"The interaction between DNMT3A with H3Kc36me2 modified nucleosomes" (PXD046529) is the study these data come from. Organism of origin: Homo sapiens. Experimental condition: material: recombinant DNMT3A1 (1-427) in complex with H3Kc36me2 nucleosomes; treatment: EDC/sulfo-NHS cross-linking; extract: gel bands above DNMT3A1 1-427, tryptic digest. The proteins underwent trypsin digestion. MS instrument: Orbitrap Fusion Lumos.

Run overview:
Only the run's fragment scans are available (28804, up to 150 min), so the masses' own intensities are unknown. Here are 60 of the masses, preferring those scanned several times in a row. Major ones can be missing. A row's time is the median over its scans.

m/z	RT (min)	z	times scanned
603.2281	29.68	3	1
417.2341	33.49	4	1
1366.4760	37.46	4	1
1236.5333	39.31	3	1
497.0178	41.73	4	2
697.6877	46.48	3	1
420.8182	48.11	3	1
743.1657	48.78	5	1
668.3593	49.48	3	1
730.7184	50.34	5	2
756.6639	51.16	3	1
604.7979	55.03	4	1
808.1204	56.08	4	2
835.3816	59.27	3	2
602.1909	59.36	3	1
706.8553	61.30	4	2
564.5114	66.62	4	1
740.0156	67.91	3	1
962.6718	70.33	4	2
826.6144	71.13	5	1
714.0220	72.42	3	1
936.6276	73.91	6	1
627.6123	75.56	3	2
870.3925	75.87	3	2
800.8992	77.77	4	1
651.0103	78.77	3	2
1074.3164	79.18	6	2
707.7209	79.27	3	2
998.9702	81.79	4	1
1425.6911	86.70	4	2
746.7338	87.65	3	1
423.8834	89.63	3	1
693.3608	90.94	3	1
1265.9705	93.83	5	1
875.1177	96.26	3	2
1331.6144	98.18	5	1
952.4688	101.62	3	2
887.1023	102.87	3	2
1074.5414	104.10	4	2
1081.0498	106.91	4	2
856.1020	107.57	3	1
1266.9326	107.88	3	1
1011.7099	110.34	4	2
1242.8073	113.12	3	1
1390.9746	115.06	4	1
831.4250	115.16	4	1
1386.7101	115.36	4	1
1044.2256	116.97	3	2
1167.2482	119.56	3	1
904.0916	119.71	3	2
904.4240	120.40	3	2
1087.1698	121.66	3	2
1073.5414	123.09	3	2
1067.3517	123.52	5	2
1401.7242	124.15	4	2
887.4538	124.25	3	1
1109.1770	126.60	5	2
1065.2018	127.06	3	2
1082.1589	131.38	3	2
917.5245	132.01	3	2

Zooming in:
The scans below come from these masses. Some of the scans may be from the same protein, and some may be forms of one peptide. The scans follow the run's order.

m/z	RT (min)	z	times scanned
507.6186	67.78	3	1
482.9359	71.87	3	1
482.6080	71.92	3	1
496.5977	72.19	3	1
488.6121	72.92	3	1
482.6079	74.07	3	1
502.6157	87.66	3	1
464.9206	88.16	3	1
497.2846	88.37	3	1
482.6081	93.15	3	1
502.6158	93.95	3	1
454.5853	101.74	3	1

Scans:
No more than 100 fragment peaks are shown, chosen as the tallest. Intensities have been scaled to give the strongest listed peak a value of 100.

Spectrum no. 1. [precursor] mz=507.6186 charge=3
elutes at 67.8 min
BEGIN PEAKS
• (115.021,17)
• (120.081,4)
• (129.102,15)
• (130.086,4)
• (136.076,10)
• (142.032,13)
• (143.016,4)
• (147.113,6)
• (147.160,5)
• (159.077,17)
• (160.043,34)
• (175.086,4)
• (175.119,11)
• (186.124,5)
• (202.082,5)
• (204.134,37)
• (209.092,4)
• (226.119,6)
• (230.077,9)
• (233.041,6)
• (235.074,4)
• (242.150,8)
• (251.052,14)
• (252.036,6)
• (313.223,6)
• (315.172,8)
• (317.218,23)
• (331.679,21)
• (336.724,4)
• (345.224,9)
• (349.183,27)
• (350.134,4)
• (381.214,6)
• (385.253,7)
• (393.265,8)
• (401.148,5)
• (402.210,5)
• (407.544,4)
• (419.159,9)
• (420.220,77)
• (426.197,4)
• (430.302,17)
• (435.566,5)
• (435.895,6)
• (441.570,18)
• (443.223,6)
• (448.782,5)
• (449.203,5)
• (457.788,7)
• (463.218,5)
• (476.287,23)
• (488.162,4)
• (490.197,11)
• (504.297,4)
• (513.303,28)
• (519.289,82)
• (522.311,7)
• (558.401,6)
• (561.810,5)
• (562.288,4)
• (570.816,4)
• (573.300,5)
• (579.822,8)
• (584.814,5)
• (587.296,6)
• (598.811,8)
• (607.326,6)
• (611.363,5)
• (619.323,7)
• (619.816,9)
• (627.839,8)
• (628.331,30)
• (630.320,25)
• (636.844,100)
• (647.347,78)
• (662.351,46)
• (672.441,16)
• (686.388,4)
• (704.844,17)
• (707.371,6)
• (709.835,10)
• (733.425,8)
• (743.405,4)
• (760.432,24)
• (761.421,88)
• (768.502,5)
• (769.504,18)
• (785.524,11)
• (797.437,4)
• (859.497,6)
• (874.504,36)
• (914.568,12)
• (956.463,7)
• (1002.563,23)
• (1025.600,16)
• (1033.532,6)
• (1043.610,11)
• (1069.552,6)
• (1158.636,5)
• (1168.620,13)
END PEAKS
Assignment: KAIYE(cam)VLQVASSR
Reliability: highly likely, 90%
Peak assignments: 136.076 is Imm-Y, 159.077 is internal AS, 175.119 is y1, 242.150 is internal LQ, 313.223 is b3, 315.172 is y6-H2O 2+, 331.679 is b5 2+, 349.183 is y3, 350.134 is internal YE(cam), 381.214 is b6 2+, 402.210 is y4-H2O, 420.220 is y4, 449.203 is internal YE(cam)V, 463.218 is internal IYE(cam), 476.287 is b4, 519.289 is y5, 562.288 is internal IYE(cam)V, 630.320 is y6-NH3, 647.347 is y6, 662.351 is b5, 733.425 is a6, 743.405 is b6-H2O, 760.432 is y7, 761.421 is b6, 859.497 is y8, 874.504 is b7, 1002.563 is b8

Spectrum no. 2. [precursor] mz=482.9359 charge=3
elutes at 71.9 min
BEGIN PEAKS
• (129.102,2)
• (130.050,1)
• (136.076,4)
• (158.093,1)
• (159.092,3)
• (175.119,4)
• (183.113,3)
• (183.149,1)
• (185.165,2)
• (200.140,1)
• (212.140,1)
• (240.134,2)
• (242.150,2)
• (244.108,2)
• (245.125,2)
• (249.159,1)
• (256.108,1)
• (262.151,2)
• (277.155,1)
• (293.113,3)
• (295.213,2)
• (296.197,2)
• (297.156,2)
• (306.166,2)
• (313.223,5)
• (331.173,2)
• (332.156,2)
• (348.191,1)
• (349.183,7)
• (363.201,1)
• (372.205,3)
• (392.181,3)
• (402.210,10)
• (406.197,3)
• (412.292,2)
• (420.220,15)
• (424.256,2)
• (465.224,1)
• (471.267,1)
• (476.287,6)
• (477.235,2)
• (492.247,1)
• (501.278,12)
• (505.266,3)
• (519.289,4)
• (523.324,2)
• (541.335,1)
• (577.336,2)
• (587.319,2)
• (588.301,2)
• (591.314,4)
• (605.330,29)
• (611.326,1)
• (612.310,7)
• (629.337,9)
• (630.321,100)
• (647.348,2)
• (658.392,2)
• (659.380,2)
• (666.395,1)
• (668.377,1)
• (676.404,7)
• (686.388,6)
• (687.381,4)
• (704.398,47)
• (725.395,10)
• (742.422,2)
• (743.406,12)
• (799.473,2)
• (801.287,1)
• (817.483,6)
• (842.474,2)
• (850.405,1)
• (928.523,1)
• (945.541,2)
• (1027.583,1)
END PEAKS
Compared with scan 1, this peptide measures about 74.05 Da lighter. Shared peaks include that scan's b3, b4, y1, y3, y4 and y5. Shifted by that mass: scan 1's b8 to 928.523.
Assignment: KAIYEVLQ(-nh3)VASSR
Reliability: more likely than not, 75%
Peak assignments: 136.076 is Imm-Y, 158.093 is y1-NH3, 175.119 is y1, 183.113 is b2-NH3, 200.140 is b2, 245.125 is y2-NH3, 249.159 is internal IY-CO, 262.151 is y2, 277.155 is internal IY, 293.113 is internal YE, 295.213 is b3-H2O, 296.197 is b3-NH3, 313.223 is b3, 331.173 is y3-H2O, 332.156 is y3-NH3, 348.191 is internal AIY, 349.183 is y3, 363.201 is y7-H2O 2+, 372.205 is y7 2+, 392.181 is internal YEV, 402.210 is y4-H2O, 406.197 is internal IYE, 420.220 is y4, 476.287 is b4, 477.235 is internal AIYE, 501.278 is y5-H2O, 505.266 is internal IYEV, 519.289 is y5, 577.336 is a5, 587.319 is b5-H2O, 588.301 is b5-NH3, 605.330 is b5, 612.310 is y6-H2O, 630.321 is y6, 676.404 is a6, 686.388 is b6-H2O, 704.398 is b6, 725.395 is y7-H2O, 743.406 is y7, 799.473 is b7-H2O, 817.483 is b7, 842.474 is y8, 928.523 is b8, 1027.583 is b9

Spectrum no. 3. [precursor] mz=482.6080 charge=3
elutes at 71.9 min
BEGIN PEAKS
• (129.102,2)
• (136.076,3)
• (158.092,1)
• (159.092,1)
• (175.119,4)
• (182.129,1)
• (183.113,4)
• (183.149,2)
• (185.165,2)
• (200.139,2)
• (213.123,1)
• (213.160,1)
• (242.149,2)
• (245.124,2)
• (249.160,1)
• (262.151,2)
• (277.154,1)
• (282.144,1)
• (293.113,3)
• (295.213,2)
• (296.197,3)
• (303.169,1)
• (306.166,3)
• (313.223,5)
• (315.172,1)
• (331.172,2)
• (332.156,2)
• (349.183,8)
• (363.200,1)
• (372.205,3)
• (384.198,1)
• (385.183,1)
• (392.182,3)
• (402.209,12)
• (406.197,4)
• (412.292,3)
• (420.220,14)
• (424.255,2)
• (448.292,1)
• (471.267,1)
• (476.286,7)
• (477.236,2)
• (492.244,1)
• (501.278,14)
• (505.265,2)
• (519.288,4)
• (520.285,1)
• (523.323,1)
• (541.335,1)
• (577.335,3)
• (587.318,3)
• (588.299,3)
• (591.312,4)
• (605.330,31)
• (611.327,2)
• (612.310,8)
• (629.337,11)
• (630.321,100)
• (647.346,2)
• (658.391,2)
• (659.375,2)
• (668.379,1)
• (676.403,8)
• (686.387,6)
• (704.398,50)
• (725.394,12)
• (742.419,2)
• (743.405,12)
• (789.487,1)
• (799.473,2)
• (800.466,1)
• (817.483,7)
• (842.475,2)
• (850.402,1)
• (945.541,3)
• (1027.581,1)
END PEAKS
Assignment: no peptide assigned

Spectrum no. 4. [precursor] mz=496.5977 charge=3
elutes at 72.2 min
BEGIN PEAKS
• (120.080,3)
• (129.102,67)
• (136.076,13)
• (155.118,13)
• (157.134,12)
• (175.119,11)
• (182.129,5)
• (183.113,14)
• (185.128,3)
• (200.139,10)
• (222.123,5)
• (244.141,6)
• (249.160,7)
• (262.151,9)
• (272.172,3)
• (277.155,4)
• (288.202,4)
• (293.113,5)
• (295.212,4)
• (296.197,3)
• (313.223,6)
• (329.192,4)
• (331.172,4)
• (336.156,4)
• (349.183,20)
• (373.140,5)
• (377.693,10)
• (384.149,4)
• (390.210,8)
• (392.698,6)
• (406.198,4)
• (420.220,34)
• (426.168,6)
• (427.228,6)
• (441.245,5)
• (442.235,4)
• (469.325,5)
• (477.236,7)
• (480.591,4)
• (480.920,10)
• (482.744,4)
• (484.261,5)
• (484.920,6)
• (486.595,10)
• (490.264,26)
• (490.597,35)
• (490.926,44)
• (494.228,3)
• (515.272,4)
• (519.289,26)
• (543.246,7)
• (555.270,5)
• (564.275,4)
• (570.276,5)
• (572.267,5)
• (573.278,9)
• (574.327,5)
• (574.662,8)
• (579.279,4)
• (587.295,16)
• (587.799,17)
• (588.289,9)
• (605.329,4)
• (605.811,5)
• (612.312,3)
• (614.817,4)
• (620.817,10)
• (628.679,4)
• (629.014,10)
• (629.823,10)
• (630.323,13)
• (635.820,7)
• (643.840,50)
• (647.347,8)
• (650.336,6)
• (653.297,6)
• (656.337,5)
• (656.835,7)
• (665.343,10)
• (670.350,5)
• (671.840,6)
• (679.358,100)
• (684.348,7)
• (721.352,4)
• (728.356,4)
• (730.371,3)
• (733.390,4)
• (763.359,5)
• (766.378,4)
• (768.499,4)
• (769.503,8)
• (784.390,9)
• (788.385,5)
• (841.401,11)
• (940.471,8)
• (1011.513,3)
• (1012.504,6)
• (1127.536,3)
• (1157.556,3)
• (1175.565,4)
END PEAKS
Assignment: not identified

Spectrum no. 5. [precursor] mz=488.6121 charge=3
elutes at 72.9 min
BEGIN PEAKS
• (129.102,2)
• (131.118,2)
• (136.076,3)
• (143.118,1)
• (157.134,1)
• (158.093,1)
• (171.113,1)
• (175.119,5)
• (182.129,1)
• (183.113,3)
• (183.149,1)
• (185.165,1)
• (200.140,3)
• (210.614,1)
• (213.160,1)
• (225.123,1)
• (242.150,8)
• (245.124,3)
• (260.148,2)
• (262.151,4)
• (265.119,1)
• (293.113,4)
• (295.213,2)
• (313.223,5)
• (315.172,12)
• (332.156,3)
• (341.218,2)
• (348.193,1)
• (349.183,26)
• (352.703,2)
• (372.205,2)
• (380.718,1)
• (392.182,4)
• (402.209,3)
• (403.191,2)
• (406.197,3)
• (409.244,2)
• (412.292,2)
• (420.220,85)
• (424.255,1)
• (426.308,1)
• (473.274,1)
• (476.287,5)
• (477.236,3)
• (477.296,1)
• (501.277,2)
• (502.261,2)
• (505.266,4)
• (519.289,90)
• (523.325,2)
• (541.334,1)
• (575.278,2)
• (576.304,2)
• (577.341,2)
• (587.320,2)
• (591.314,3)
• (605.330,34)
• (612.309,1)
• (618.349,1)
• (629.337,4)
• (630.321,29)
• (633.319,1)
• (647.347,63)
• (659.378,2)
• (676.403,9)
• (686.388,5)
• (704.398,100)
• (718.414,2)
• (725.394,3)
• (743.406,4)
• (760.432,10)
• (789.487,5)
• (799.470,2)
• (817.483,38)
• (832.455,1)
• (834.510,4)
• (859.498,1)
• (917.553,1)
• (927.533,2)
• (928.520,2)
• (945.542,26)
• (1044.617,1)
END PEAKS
Relative to scan 1, the neutral mass is about 57.02 Da lighter. Recurring here: that scan's b4, y1, y3, y4, y5, y6, y7 and y8. Moved by the same mass, divided by the ion's charge: that scan's b5 to 605.330, b6 to 704.398, b6 2+ to 352.703, b7 to 817.483, b8 to 945.542.
Assignment: KAIYEVLQVASSR
Reliability: almost certain, 99%
Peak assignments: 136.076 is Imm-Y, 143.118 is internal VA-CO, 158.093 is y1-NH3, 171.113 is internal VA, 175.119 is y1, 182.129 is b2-H2O, 183.113 is b2-NH3, 185.165 is internal VL-CO, 200.140 is b2, 210.614 is y4 2+, 213.160 is internal VL, 242.150 is internal LQ, 245.124 is y2-NH3, 260.148 is y5 2+, 262.151 is y2, 265.119 is internal YE-CO, 293.113 is internal YE, 295.213 is b3-H2O, 313.223 is b3, 315.172 is y6-H2O 2+, 332.156 is y3-NH3, 341.218 is internal VLQ, 348.193 is internal AIY, 349.183 is y3, 352.703 is b6 2+, 372.205 is y7-NH3 2+, 380.718 is y7 2+, 392.182 is internal YEV, 402.209 is y4-H2O, 403.191 is y4-NH3, 406.197 is internal IYE, 409.244 is b7 2+, 420.220 is y4, 473.274 is b8 2+, 476.287 is b4, 477.236 is internal AIYE, 501.277 is y5-H2O, 502.261 is y5-NH3, 505.266 is internal IYEV, 519.289 is y5, 576.304 is y10 2+, 587.320 is b5-H2O, 605.330 is b5, 629.337 is y6-H2O, 630.321 is y6-NH3, 647.347 is y6, 676.403 is a6, 686.388 is b6-H2O, 704.398 is b6, 743.406 is y7-NH3, 760.432 is y7, 789.487 is a7, 799.470 is b7-H2O, 817.483 is b7, 859.498 is y8, 927.533 is b8-H2O, 928.520 is b8-NH3, 945.542 is b8, 1044.617 is b9

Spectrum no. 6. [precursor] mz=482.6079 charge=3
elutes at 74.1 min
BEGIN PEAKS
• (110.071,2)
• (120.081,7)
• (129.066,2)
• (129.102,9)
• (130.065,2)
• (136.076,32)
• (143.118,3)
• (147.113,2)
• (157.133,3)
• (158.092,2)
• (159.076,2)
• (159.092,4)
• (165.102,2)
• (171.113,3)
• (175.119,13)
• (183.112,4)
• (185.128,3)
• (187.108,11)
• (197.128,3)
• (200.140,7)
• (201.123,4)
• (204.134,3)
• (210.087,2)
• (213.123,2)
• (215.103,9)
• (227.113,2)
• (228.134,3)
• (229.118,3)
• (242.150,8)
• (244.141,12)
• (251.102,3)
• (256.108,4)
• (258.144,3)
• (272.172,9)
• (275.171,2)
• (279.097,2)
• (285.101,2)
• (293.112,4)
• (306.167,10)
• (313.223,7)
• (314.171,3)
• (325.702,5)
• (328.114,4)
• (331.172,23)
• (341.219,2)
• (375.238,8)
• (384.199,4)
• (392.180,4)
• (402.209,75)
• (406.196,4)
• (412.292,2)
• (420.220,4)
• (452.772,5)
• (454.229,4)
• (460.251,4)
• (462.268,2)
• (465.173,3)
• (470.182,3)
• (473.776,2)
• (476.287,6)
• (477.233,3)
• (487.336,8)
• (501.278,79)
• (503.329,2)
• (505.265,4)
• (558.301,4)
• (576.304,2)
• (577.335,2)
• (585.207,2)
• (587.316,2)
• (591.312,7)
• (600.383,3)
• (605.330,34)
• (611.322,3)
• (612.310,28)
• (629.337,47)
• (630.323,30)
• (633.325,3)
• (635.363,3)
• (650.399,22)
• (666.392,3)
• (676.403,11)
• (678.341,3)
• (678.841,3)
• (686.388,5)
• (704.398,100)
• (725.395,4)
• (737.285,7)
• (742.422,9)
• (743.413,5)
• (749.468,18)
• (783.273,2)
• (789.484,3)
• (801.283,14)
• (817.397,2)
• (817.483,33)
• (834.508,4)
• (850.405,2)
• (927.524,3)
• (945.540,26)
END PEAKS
Against scan 5, the neutral mass is about 18.01 Da lighter. Recurring here: scan 5's b2, b3, b4, b5, b6, b7, b8 and y1. Shifted by that mass: that scan's y2 to 244.141, y3 to 331.172, y4 to 402.209, y5 to 501.278, y6 to 629.337.
Assignment: KAIYEVLQVASS(-h2o)R
Reliability: highly likely, 90%
Peak assignments: 136.076 is Imm-Y, 143.118 is internal VA-CO, 157.133 is internal AI-CO, 158.092 is y1-NH3, 159.076 is internal AS, 171.113 is internal VA, 175.119 is y1, 183.112 is b2-NH3, 185.128 is internal AI, 200.140 is b2, 201.123 is internal EV-CO, 227.113 is y2-NH3, 228.134 is internal QV, 229.118 is internal EV, 242.150 is internal LQ, 244.141 is y2, 258.144 is internal VAS, 293.112 is internal YE, 306.167 is y6-H2O 2+, 313.223 is b3, 331.172 is y3, 341.219 is internal VLQ, 384.199 is y4-H2O, 392.180 is internal YEV, 402.209 is y4, 406.196 is internal IYE, 476.287 is b4, 477.233 is internal AIYE, 501.278 is y5, 505.265 is internal IYEV, 558.301 is y10-H2O 2+, 577.335 is a5, 587.316 is b5-H2O, 605.330 is b5, 611.322 is y6-H2O, 612.310 is y6-NH3, 629.337 is y6, 676.403 is a6, 686.388 is b6-H2O, 704.398 is b6, 725.395 is y7-NH3, 742.422 is y7, 789.484 is a7, 817.483 is b7, 927.524 is b8-H2O, 945.540 is b8

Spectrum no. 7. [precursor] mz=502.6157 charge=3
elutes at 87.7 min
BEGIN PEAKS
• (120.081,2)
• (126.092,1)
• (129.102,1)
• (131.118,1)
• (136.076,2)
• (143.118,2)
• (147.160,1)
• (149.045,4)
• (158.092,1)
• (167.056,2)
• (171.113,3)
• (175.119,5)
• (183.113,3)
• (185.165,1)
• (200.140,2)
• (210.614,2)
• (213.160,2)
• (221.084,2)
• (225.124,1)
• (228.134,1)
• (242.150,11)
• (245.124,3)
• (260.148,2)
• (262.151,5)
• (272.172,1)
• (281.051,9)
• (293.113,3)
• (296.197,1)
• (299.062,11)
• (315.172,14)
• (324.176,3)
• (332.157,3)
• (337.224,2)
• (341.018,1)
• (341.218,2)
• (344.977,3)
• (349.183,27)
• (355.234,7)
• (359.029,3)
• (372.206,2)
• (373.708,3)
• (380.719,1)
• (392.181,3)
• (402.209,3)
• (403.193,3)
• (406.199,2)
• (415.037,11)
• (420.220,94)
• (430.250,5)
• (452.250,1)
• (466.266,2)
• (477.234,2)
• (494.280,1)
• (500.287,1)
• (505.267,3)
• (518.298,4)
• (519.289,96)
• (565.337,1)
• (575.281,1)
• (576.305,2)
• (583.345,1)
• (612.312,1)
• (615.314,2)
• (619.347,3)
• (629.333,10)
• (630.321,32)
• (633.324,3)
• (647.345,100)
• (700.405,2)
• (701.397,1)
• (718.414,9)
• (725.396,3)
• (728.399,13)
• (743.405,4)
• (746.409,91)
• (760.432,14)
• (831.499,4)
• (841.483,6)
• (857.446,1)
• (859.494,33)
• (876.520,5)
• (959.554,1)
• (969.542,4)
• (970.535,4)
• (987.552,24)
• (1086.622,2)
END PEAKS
Compared with scan 1, this peptide measures about 15.01 Da lighter. The peaks in common include scan 1's y1, y3, y4, y5 and y7. Shifted by that mass, divided by the ion's charge: that scan's b5 to 647.345, b5 2+ to 324.176, b6 to 746.409, b6 2+ to 373.708, b7 to 859.494.
Assignment: (ac)-KAIYEVLQVASSR
Reliability: more likely than not, 65%
Not ruled out: K(ac)AIYEVLQVASSR (less likely, 20%)
The doubt is over which residue is modified.
Peak assignments (first sequence): 136.076 is Imm-Y, 143.118 is a1, 158.092 is y1-NH3, 171.113 is b1, 175.119 is y1, 185.165 is internal VL-CO, 200.140 is internal QV-CO, 210.614 is y4 2+, 213.160 is internal VL, 225.124 is b2-NH3, 228.134 is internal QV, 242.150 is b2, 245.124 is y2-NH3, 260.148 is y5 2+, 262.151 is y2, 293.113 is internal YE, 315.172 is b5-H2O 2+, 324.176 is b5 2+, 332.157 is y3-NH3, 337.224 is b3-H2O, 341.218 is internal VLQ, 349.183 is y3, 355.234 is b3, 372.206 is y7-NH3 2+, 373.708 is b6 2+, 380.719 is y7 2+, 392.181 is internal YEV, 402.209 is y4-H2O, 403.193 is y4-NH3, 406.199 is internal IYE, 420.220 is y4, 430.250 is b7 2+, 477.234 is internal AIYE, 494.280 is b8 2+, 500.287 is b4-H2O, 505.267 is internal IYEV, 518.298 is b4, 519.289 is y5, 576.305 is y10 2+, 619.347 is a5, 629.333 is b5-H2O, 647.345 is b5, 718.414 is a6, 728.399 is b6-H2O, 743.405 is y7-NH3, 746.409 is b6, 760.432 is y7, 831.499 is a7, 841.483 is b7-H2O, 859.494 is b7, 959.554 is a8, 969.542 is b8-H2O, 987.552 is b8, 1086.622 is b9

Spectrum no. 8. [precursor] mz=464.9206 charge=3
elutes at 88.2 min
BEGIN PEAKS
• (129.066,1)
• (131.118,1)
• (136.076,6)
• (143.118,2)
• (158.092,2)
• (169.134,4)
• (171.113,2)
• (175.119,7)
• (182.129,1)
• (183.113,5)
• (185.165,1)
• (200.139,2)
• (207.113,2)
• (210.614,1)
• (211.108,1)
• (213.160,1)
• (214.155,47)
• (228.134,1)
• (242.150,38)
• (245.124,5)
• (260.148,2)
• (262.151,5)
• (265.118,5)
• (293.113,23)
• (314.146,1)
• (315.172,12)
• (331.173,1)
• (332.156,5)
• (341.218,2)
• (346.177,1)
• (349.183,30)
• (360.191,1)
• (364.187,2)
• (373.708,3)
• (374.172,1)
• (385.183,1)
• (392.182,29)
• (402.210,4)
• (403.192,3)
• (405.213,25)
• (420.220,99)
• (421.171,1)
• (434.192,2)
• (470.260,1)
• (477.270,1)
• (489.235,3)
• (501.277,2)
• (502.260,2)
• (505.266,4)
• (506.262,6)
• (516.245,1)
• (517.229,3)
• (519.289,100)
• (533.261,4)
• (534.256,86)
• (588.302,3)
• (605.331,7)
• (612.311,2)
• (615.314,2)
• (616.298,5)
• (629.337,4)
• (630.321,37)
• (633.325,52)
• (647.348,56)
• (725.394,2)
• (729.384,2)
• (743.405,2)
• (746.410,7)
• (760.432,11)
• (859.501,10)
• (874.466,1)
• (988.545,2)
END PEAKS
Against scan 5, this peptide measures about 71.07 Da lighter. Shared peaks include that scan's y3, y4, y4 2+, y5, y5 2+, y6, y7 and y8. Moved by the same mass: scan 5's b2 to 129.066 (b1 here), b3 to 242.150 (b2 here), b4 to 405.213 (b3 here), b5 to 534.256 (b4 here), b6 to 633.325 (b5 here).
Assignment: (cam)-AIYEVLQVASSR
Reliability: more likely than not, 80%
Peak assignments: 129.066 is b1, 136.076 is Imm-Y, 143.118 is internal VA-CO, 158.092 is y1-NH3, 171.113 is internal VA, 175.119 is y1, 185.165 is internal VL-CO, 200.139 is internal QV-CO, 210.614 is y4 2+, 213.160 is internal VL, 214.155 is a2, 228.134 is internal QV, 242.150 is b2, 245.124 is y2-NH3, 260.148 is y5 2+, 262.151 is y2, 265.118 is internal YE-CO, 293.113 is internal YE, 315.172 is y6-H2O 2+, 331.173 is y3-H2O, 332.156 is y3-NH3, 341.218 is internal VLQ, 349.183 is y3, 374.172 is internal YEV-H2O, 392.182 is internal YEV, 402.210 is y4-H2O, 403.192 is y4-NH3, 405.213 is b3, 420.220 is y4, 470.260 is internal EVLQ, 501.277 is y5-H2O, 502.260 is y5-NH3, 505.266 is internal IYEV, 506.262 is a4, 516.245 is b4-H2O, 519.289 is y5, 534.256 is b4, 605.331 is a5, 615.314 is b5-H2O, 629.337 is y6-H2O, 630.321 is y6-NH3, 633.325 is b5, 647.348 is y6, 743.405 is y7-NH3, 746.410 is b6, 760.432 is y7, 859.501 is y8, 874.466 is b7, 988.545 is y9

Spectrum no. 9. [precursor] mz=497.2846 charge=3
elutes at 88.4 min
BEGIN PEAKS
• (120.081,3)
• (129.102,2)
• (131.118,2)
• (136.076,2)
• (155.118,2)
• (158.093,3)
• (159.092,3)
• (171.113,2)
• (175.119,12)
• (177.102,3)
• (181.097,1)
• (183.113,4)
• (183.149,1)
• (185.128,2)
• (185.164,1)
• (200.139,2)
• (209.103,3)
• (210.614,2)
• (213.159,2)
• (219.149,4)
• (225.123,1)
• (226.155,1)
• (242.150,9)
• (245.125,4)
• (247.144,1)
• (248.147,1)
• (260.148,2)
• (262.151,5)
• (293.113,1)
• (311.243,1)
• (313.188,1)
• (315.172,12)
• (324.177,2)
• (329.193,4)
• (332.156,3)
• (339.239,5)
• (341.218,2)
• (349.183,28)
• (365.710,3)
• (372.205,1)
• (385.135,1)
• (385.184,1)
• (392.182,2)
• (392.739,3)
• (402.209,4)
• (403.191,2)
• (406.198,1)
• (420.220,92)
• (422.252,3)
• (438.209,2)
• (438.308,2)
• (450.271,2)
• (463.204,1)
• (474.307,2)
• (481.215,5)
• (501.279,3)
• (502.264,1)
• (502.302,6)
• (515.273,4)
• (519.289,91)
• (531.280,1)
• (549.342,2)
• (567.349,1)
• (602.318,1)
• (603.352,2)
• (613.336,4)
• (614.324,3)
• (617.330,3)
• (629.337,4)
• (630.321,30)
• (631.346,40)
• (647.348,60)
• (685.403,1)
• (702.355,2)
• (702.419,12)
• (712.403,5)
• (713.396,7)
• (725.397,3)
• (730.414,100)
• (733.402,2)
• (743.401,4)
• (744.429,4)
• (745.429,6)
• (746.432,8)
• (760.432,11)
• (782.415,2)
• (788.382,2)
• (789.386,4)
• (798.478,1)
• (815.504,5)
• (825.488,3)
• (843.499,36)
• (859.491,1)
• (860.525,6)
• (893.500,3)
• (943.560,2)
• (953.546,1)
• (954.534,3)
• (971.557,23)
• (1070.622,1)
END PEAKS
Assignment: (+26)-KAIYEVLQVASSR
Reliability: less likely, 35%
Peak assignments: 136.076 is Imm-Y, 155.118 is b1, 158.093 is y1-NH3, 171.113 is internal VA, 175.119 is y1, 185.128 is internal AI, 185.164 is internal VL-CO, 210.614 is y4 2+, 213.159 is internal VL, 226.155 is b2, 242.150 is internal LQ, 245.125 is y2-NH3, 260.148 is y5 2+, 262.151 is y2, 293.113 is internal YE, 311.243 is a3, 315.172 is y6-H2O 2+, 324.177 is y6 2+, 332.156 is y3-NH3, 339.239 is b3, 341.218 is internal VLQ, 349.183 is y3, 365.710 is b6 2+, 372.205 is y7-NH3 2+, 392.182 is internal YEV, 402.209 is y4-H2O, 403.191 is y4-NH3, 406.198 is internal IYE, 420.220 is y4, 422.252 is b7 2+, 474.307 is a4, 501.279 is y5-H2O, 502.264 is y5-NH3, 502.302 is b4, 519.289 is y5, 603.352 is a5, 613.336 is b5-H2O, 614.324 is b5-NH3, 629.337 is y6-H2O, 630.321 is y6-NH3, 631.346 is b5, 647.348 is y6, 702.419 is a6, 712.403 is b6-H2O, 730.414 is b6, 743.401 is y7-NH3, 760.432 is y7, 815.504 is a7, 825.488 is b7-H2O, 843.499 is b7, 943.560 is a8, 953.546 is b8-H2O, 954.534 is b8-NH3, 971.557 is b8, 1070.622 is b9

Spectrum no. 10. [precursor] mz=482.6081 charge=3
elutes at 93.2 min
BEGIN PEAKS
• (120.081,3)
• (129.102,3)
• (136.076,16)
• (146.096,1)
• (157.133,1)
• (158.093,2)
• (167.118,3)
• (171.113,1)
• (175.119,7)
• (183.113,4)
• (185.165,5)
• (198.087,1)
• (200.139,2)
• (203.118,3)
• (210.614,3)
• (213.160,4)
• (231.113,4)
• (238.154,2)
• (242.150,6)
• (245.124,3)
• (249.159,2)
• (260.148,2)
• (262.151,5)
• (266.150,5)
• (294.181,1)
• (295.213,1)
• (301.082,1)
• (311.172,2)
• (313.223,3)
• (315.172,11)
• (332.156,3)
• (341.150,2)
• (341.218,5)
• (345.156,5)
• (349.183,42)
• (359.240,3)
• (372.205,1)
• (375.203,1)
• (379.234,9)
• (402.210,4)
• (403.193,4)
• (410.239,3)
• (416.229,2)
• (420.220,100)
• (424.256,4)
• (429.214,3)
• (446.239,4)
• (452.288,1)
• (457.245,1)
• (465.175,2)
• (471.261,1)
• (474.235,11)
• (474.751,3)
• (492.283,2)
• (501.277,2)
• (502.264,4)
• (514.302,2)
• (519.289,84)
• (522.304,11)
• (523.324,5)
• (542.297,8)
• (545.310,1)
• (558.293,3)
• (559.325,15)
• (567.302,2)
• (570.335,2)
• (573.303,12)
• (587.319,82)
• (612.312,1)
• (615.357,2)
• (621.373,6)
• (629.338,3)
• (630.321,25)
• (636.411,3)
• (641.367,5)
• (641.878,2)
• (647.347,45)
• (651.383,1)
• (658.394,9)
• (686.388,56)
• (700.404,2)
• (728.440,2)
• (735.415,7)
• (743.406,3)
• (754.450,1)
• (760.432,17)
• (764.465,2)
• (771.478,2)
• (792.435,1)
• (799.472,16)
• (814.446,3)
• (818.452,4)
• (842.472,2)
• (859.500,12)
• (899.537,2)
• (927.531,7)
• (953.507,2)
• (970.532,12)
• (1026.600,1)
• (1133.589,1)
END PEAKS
Same precursor as scan 6, but 19 min later. A modification may sit on another residue here, which would move the fragments between the two sites. Recurring here: scan 6's b2, b3 and y1.
Assignment: KAIYE(-h2o)VLQVASSR
Reliability: highly likely, 90%
Peak assignments: 136.076 is Imm-Y, 158.093 is y1-NH3, 171.113 is internal VA, 175.119 is y1, 183.113 is b2-NH3, 185.165 is internal VL-CO, 200.139 is b2, 210.614 is y4 2+, 213.160 is internal VL, 242.150 is internal LQ, 245.124 is y2-NH3, 260.148 is y5 2+, 262.151 is y2, 295.213 is b3-H2O, 313.223 is b3, 315.172 is y6-H2O 2+, 332.156 is y3-NH3, 341.218 is internal VLQ, 349.183 is y3, 372.205 is y7-NH3 2+, 402.210 is y4-H2O, 403.193 is y4-NH3, 416.229 is y11 3+, 420.220 is y4, 501.277 is y5-H2O, 502.264 is y5-NH3, 519.289 is y5, 558.293 is y10-H2O 2+, 559.325 is a5, 567.302 is y10 2+, 587.319 is b5, 629.338 is y6-H2O, 630.321 is y6-NH3, 647.347 is y6, 658.394 is a6, 686.388 is b6, 743.406 is y7-NH3, 760.432 is y7, 771.478 is a7, 799.472 is b7, 842.472 is y8-NH3, 859.500 is y8, 899.537 is a8, 927.531 is b8, 953.507 is y9-NH3, 970.532 is y9, 1026.600 is b9, 1133.589 is y10

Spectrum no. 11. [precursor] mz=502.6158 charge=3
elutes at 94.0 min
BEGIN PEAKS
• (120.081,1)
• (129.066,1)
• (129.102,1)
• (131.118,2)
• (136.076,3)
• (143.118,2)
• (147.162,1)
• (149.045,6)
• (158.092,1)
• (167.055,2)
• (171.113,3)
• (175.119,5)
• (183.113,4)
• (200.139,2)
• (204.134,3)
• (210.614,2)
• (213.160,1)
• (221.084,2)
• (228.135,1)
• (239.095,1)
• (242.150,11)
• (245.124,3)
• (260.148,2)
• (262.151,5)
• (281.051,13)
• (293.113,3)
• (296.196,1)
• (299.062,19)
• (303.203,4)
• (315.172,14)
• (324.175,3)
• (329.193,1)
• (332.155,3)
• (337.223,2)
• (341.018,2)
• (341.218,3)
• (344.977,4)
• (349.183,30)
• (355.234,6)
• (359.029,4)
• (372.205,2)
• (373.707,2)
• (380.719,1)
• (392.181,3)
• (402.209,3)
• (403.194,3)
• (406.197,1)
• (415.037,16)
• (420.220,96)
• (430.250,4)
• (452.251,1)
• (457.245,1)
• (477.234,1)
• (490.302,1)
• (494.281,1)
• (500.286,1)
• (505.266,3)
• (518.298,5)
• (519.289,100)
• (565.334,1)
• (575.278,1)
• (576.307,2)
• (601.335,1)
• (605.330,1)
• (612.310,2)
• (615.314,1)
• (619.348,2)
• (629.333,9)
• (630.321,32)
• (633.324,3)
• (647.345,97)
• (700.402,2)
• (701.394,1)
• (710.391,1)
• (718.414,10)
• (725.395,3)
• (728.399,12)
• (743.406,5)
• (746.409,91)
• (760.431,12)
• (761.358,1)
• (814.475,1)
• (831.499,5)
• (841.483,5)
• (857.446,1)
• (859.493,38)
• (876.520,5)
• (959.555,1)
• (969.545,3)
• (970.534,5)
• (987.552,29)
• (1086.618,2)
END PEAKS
Assignment: K(ac)AIYEVLQVASSR
Reliability: about even, 45%
Not ruled out: (ac)-KAIYEVLQVASSR (less likely, 25%)
The doubt is over which residue is modified.
Peak assignments (first sequence): 136.076 is Imm-Y, 143.118 is a1, 158.092 is y1-NH3, 171.113 is internal VA, 175.119 is y1, 200.139 is internal QV-CO, 210.614 is y4 2+, 213.160 is internal VL, 228.135 is internal QV, 242.150 is b2, 245.124 is y2-NH3, 260.148 is y5 2+, 262.151 is y2, 293.113 is internal YE, 315.172 is b5-H2O 2+, 324.175 is b5 2+, 332.155 is y3-NH3, 337.223 is b3-H2O, 341.218 is internal VLQ, 349.183 is y3, 355.234 is b3, 372.205 is y7-NH3 2+, 373.707 is b6 2+, 380.719 is y7 2+, 392.181 is internal YEV, 402.209 is y4-H2O, 403.194 is y4-NH3, 406.197 is internal IYE, 420.220 is y4, 430.250 is b7 2+, 477.234 is internal AIYE, 490.302 is a4, 494.281 is b8 2+, 500.286 is b4-H2O, 505.266 is internal IYEV, 518.298 is b4, 519.289 is y5, 576.307 is y10 2+, 619.348 is a5, 629.333 is b5-H2O, 647.345 is b5, 718.414 is a6, 728.399 is b6-H2O, 743.406 is y7-NH3, 746.409 is b6, 760.431 is y7, 831.499 is a7, 841.483 is b7-H2O, 859.493 is b7, 959.555 is a8, 969.545 is b8-H2O, 970.534 is b8-NH3, 987.552 is b8, 1086.618 is b9

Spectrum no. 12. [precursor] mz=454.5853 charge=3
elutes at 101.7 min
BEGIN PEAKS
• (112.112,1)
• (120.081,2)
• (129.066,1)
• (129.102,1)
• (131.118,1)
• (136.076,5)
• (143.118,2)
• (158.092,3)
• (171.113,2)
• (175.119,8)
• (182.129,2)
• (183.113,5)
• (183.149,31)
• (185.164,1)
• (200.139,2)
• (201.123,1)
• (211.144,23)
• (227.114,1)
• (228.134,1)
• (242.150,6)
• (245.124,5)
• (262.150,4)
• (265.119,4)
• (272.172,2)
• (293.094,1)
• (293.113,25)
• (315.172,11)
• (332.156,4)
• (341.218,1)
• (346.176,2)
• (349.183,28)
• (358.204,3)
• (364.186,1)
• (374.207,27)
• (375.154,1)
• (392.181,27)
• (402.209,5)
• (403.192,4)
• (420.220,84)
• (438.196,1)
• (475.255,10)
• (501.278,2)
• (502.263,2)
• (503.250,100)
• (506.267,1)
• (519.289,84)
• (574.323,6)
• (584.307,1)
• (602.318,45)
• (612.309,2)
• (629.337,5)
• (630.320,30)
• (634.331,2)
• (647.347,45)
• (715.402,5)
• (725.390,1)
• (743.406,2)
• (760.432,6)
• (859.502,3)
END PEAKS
Against scan 5, this peptide measures about 102.08 Da lighter. Shared peaks include scan 5's y1, y2, y3, y4, y5, y6, y7 and y8. Shifted by that mass: that scan's b3 to 211.144 (b2 here), b4 to 374.207 (b3 here), b5 to 503.250 (b4 here), b6 to 602.318 (b5 here), b7 to 715.402 (b6 here).
Assignment: (+26)-AIYEVLQVASSR
Reliability: highly likely, 90%
Peak assignments: 136.076 is Imm-Y, 143.118 is internal VA-CO, 158.092 is y1-NH3, 171.113 is internal VA, 175.119 is y1, 183.149 is a2, 200.139 is internal QV-CO, 211.144 is b2, 228.134 is internal QV, 242.150 is internal LQ, 245.124 is y2-NH3, 262.150 is y2, 265.119 is internal YE-CO, 293.113 is internal YE, 315.172 is y6-H2O 2+, 332.156 is y3-NH3, 341.218 is internal VLQ, 349.183 is y3, 374.207 is b3, 392.181 is internal YEV, 402.209 is y4-H2O, 403.192 is y4-NH3, 420.220 is y4, 475.255 is a4, 501.278 is y5-H2O, 502.263 is y5-NH3, 503.250 is b4, 519.289 is y5, 574.323 is a5, 584.307 is b5-H2O, 602.318 is b5, 629.337 is y6-H2O, 630.320 is y6-NH3, 647.347 is y6, 715.402 is b6, 743.406 is y7-NH3, 760.432 is y7, 859.502 is y8

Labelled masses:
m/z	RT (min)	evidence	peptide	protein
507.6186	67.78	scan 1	KAIYE(cam)VLQVASSR	DNMT3A
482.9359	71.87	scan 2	KAIYEVLQ(-nh3)VASSR (uncertain)	DNMT3A, if the peptide is right
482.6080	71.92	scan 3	unassigned	-
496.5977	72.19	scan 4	unassigned	-
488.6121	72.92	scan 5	KAIYEVLQVASSR	DNMT3A
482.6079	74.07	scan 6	KAIYEVLQVASS(-h2o)R	DNMT3A
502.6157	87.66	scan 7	(ac)-KAIYEVLQVASSR (uncertain)	DNMT3A, if the peptide is right
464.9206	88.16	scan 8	(cam)-AIYEVLQVASSR (uncertain)	DNMT3A, if the peptide is right
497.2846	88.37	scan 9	(+26)-KAIYEVLQVASSR (only a guess)	DNMT3A, if the peptide is right
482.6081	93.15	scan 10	KAIYE(-h2o)VLQVASSR	DNMT3A
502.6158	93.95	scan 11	K(ac)AIYEVLQVASSR (only a guess)	DNMT3A, if the peptide is right
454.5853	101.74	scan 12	(+26)-AIYEVLQVASSR	DNMT3A

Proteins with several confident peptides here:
- Scans 1, 5, 6, 10 and 12: 2 peptides of DNA (cytosine-5)-methyltransferase 3A (DNMT3A, Q9Y6K1). These scans cover residues 367-379 of its 912 residues. Scans 2, 7, 8, 9 and 11 may belong here too.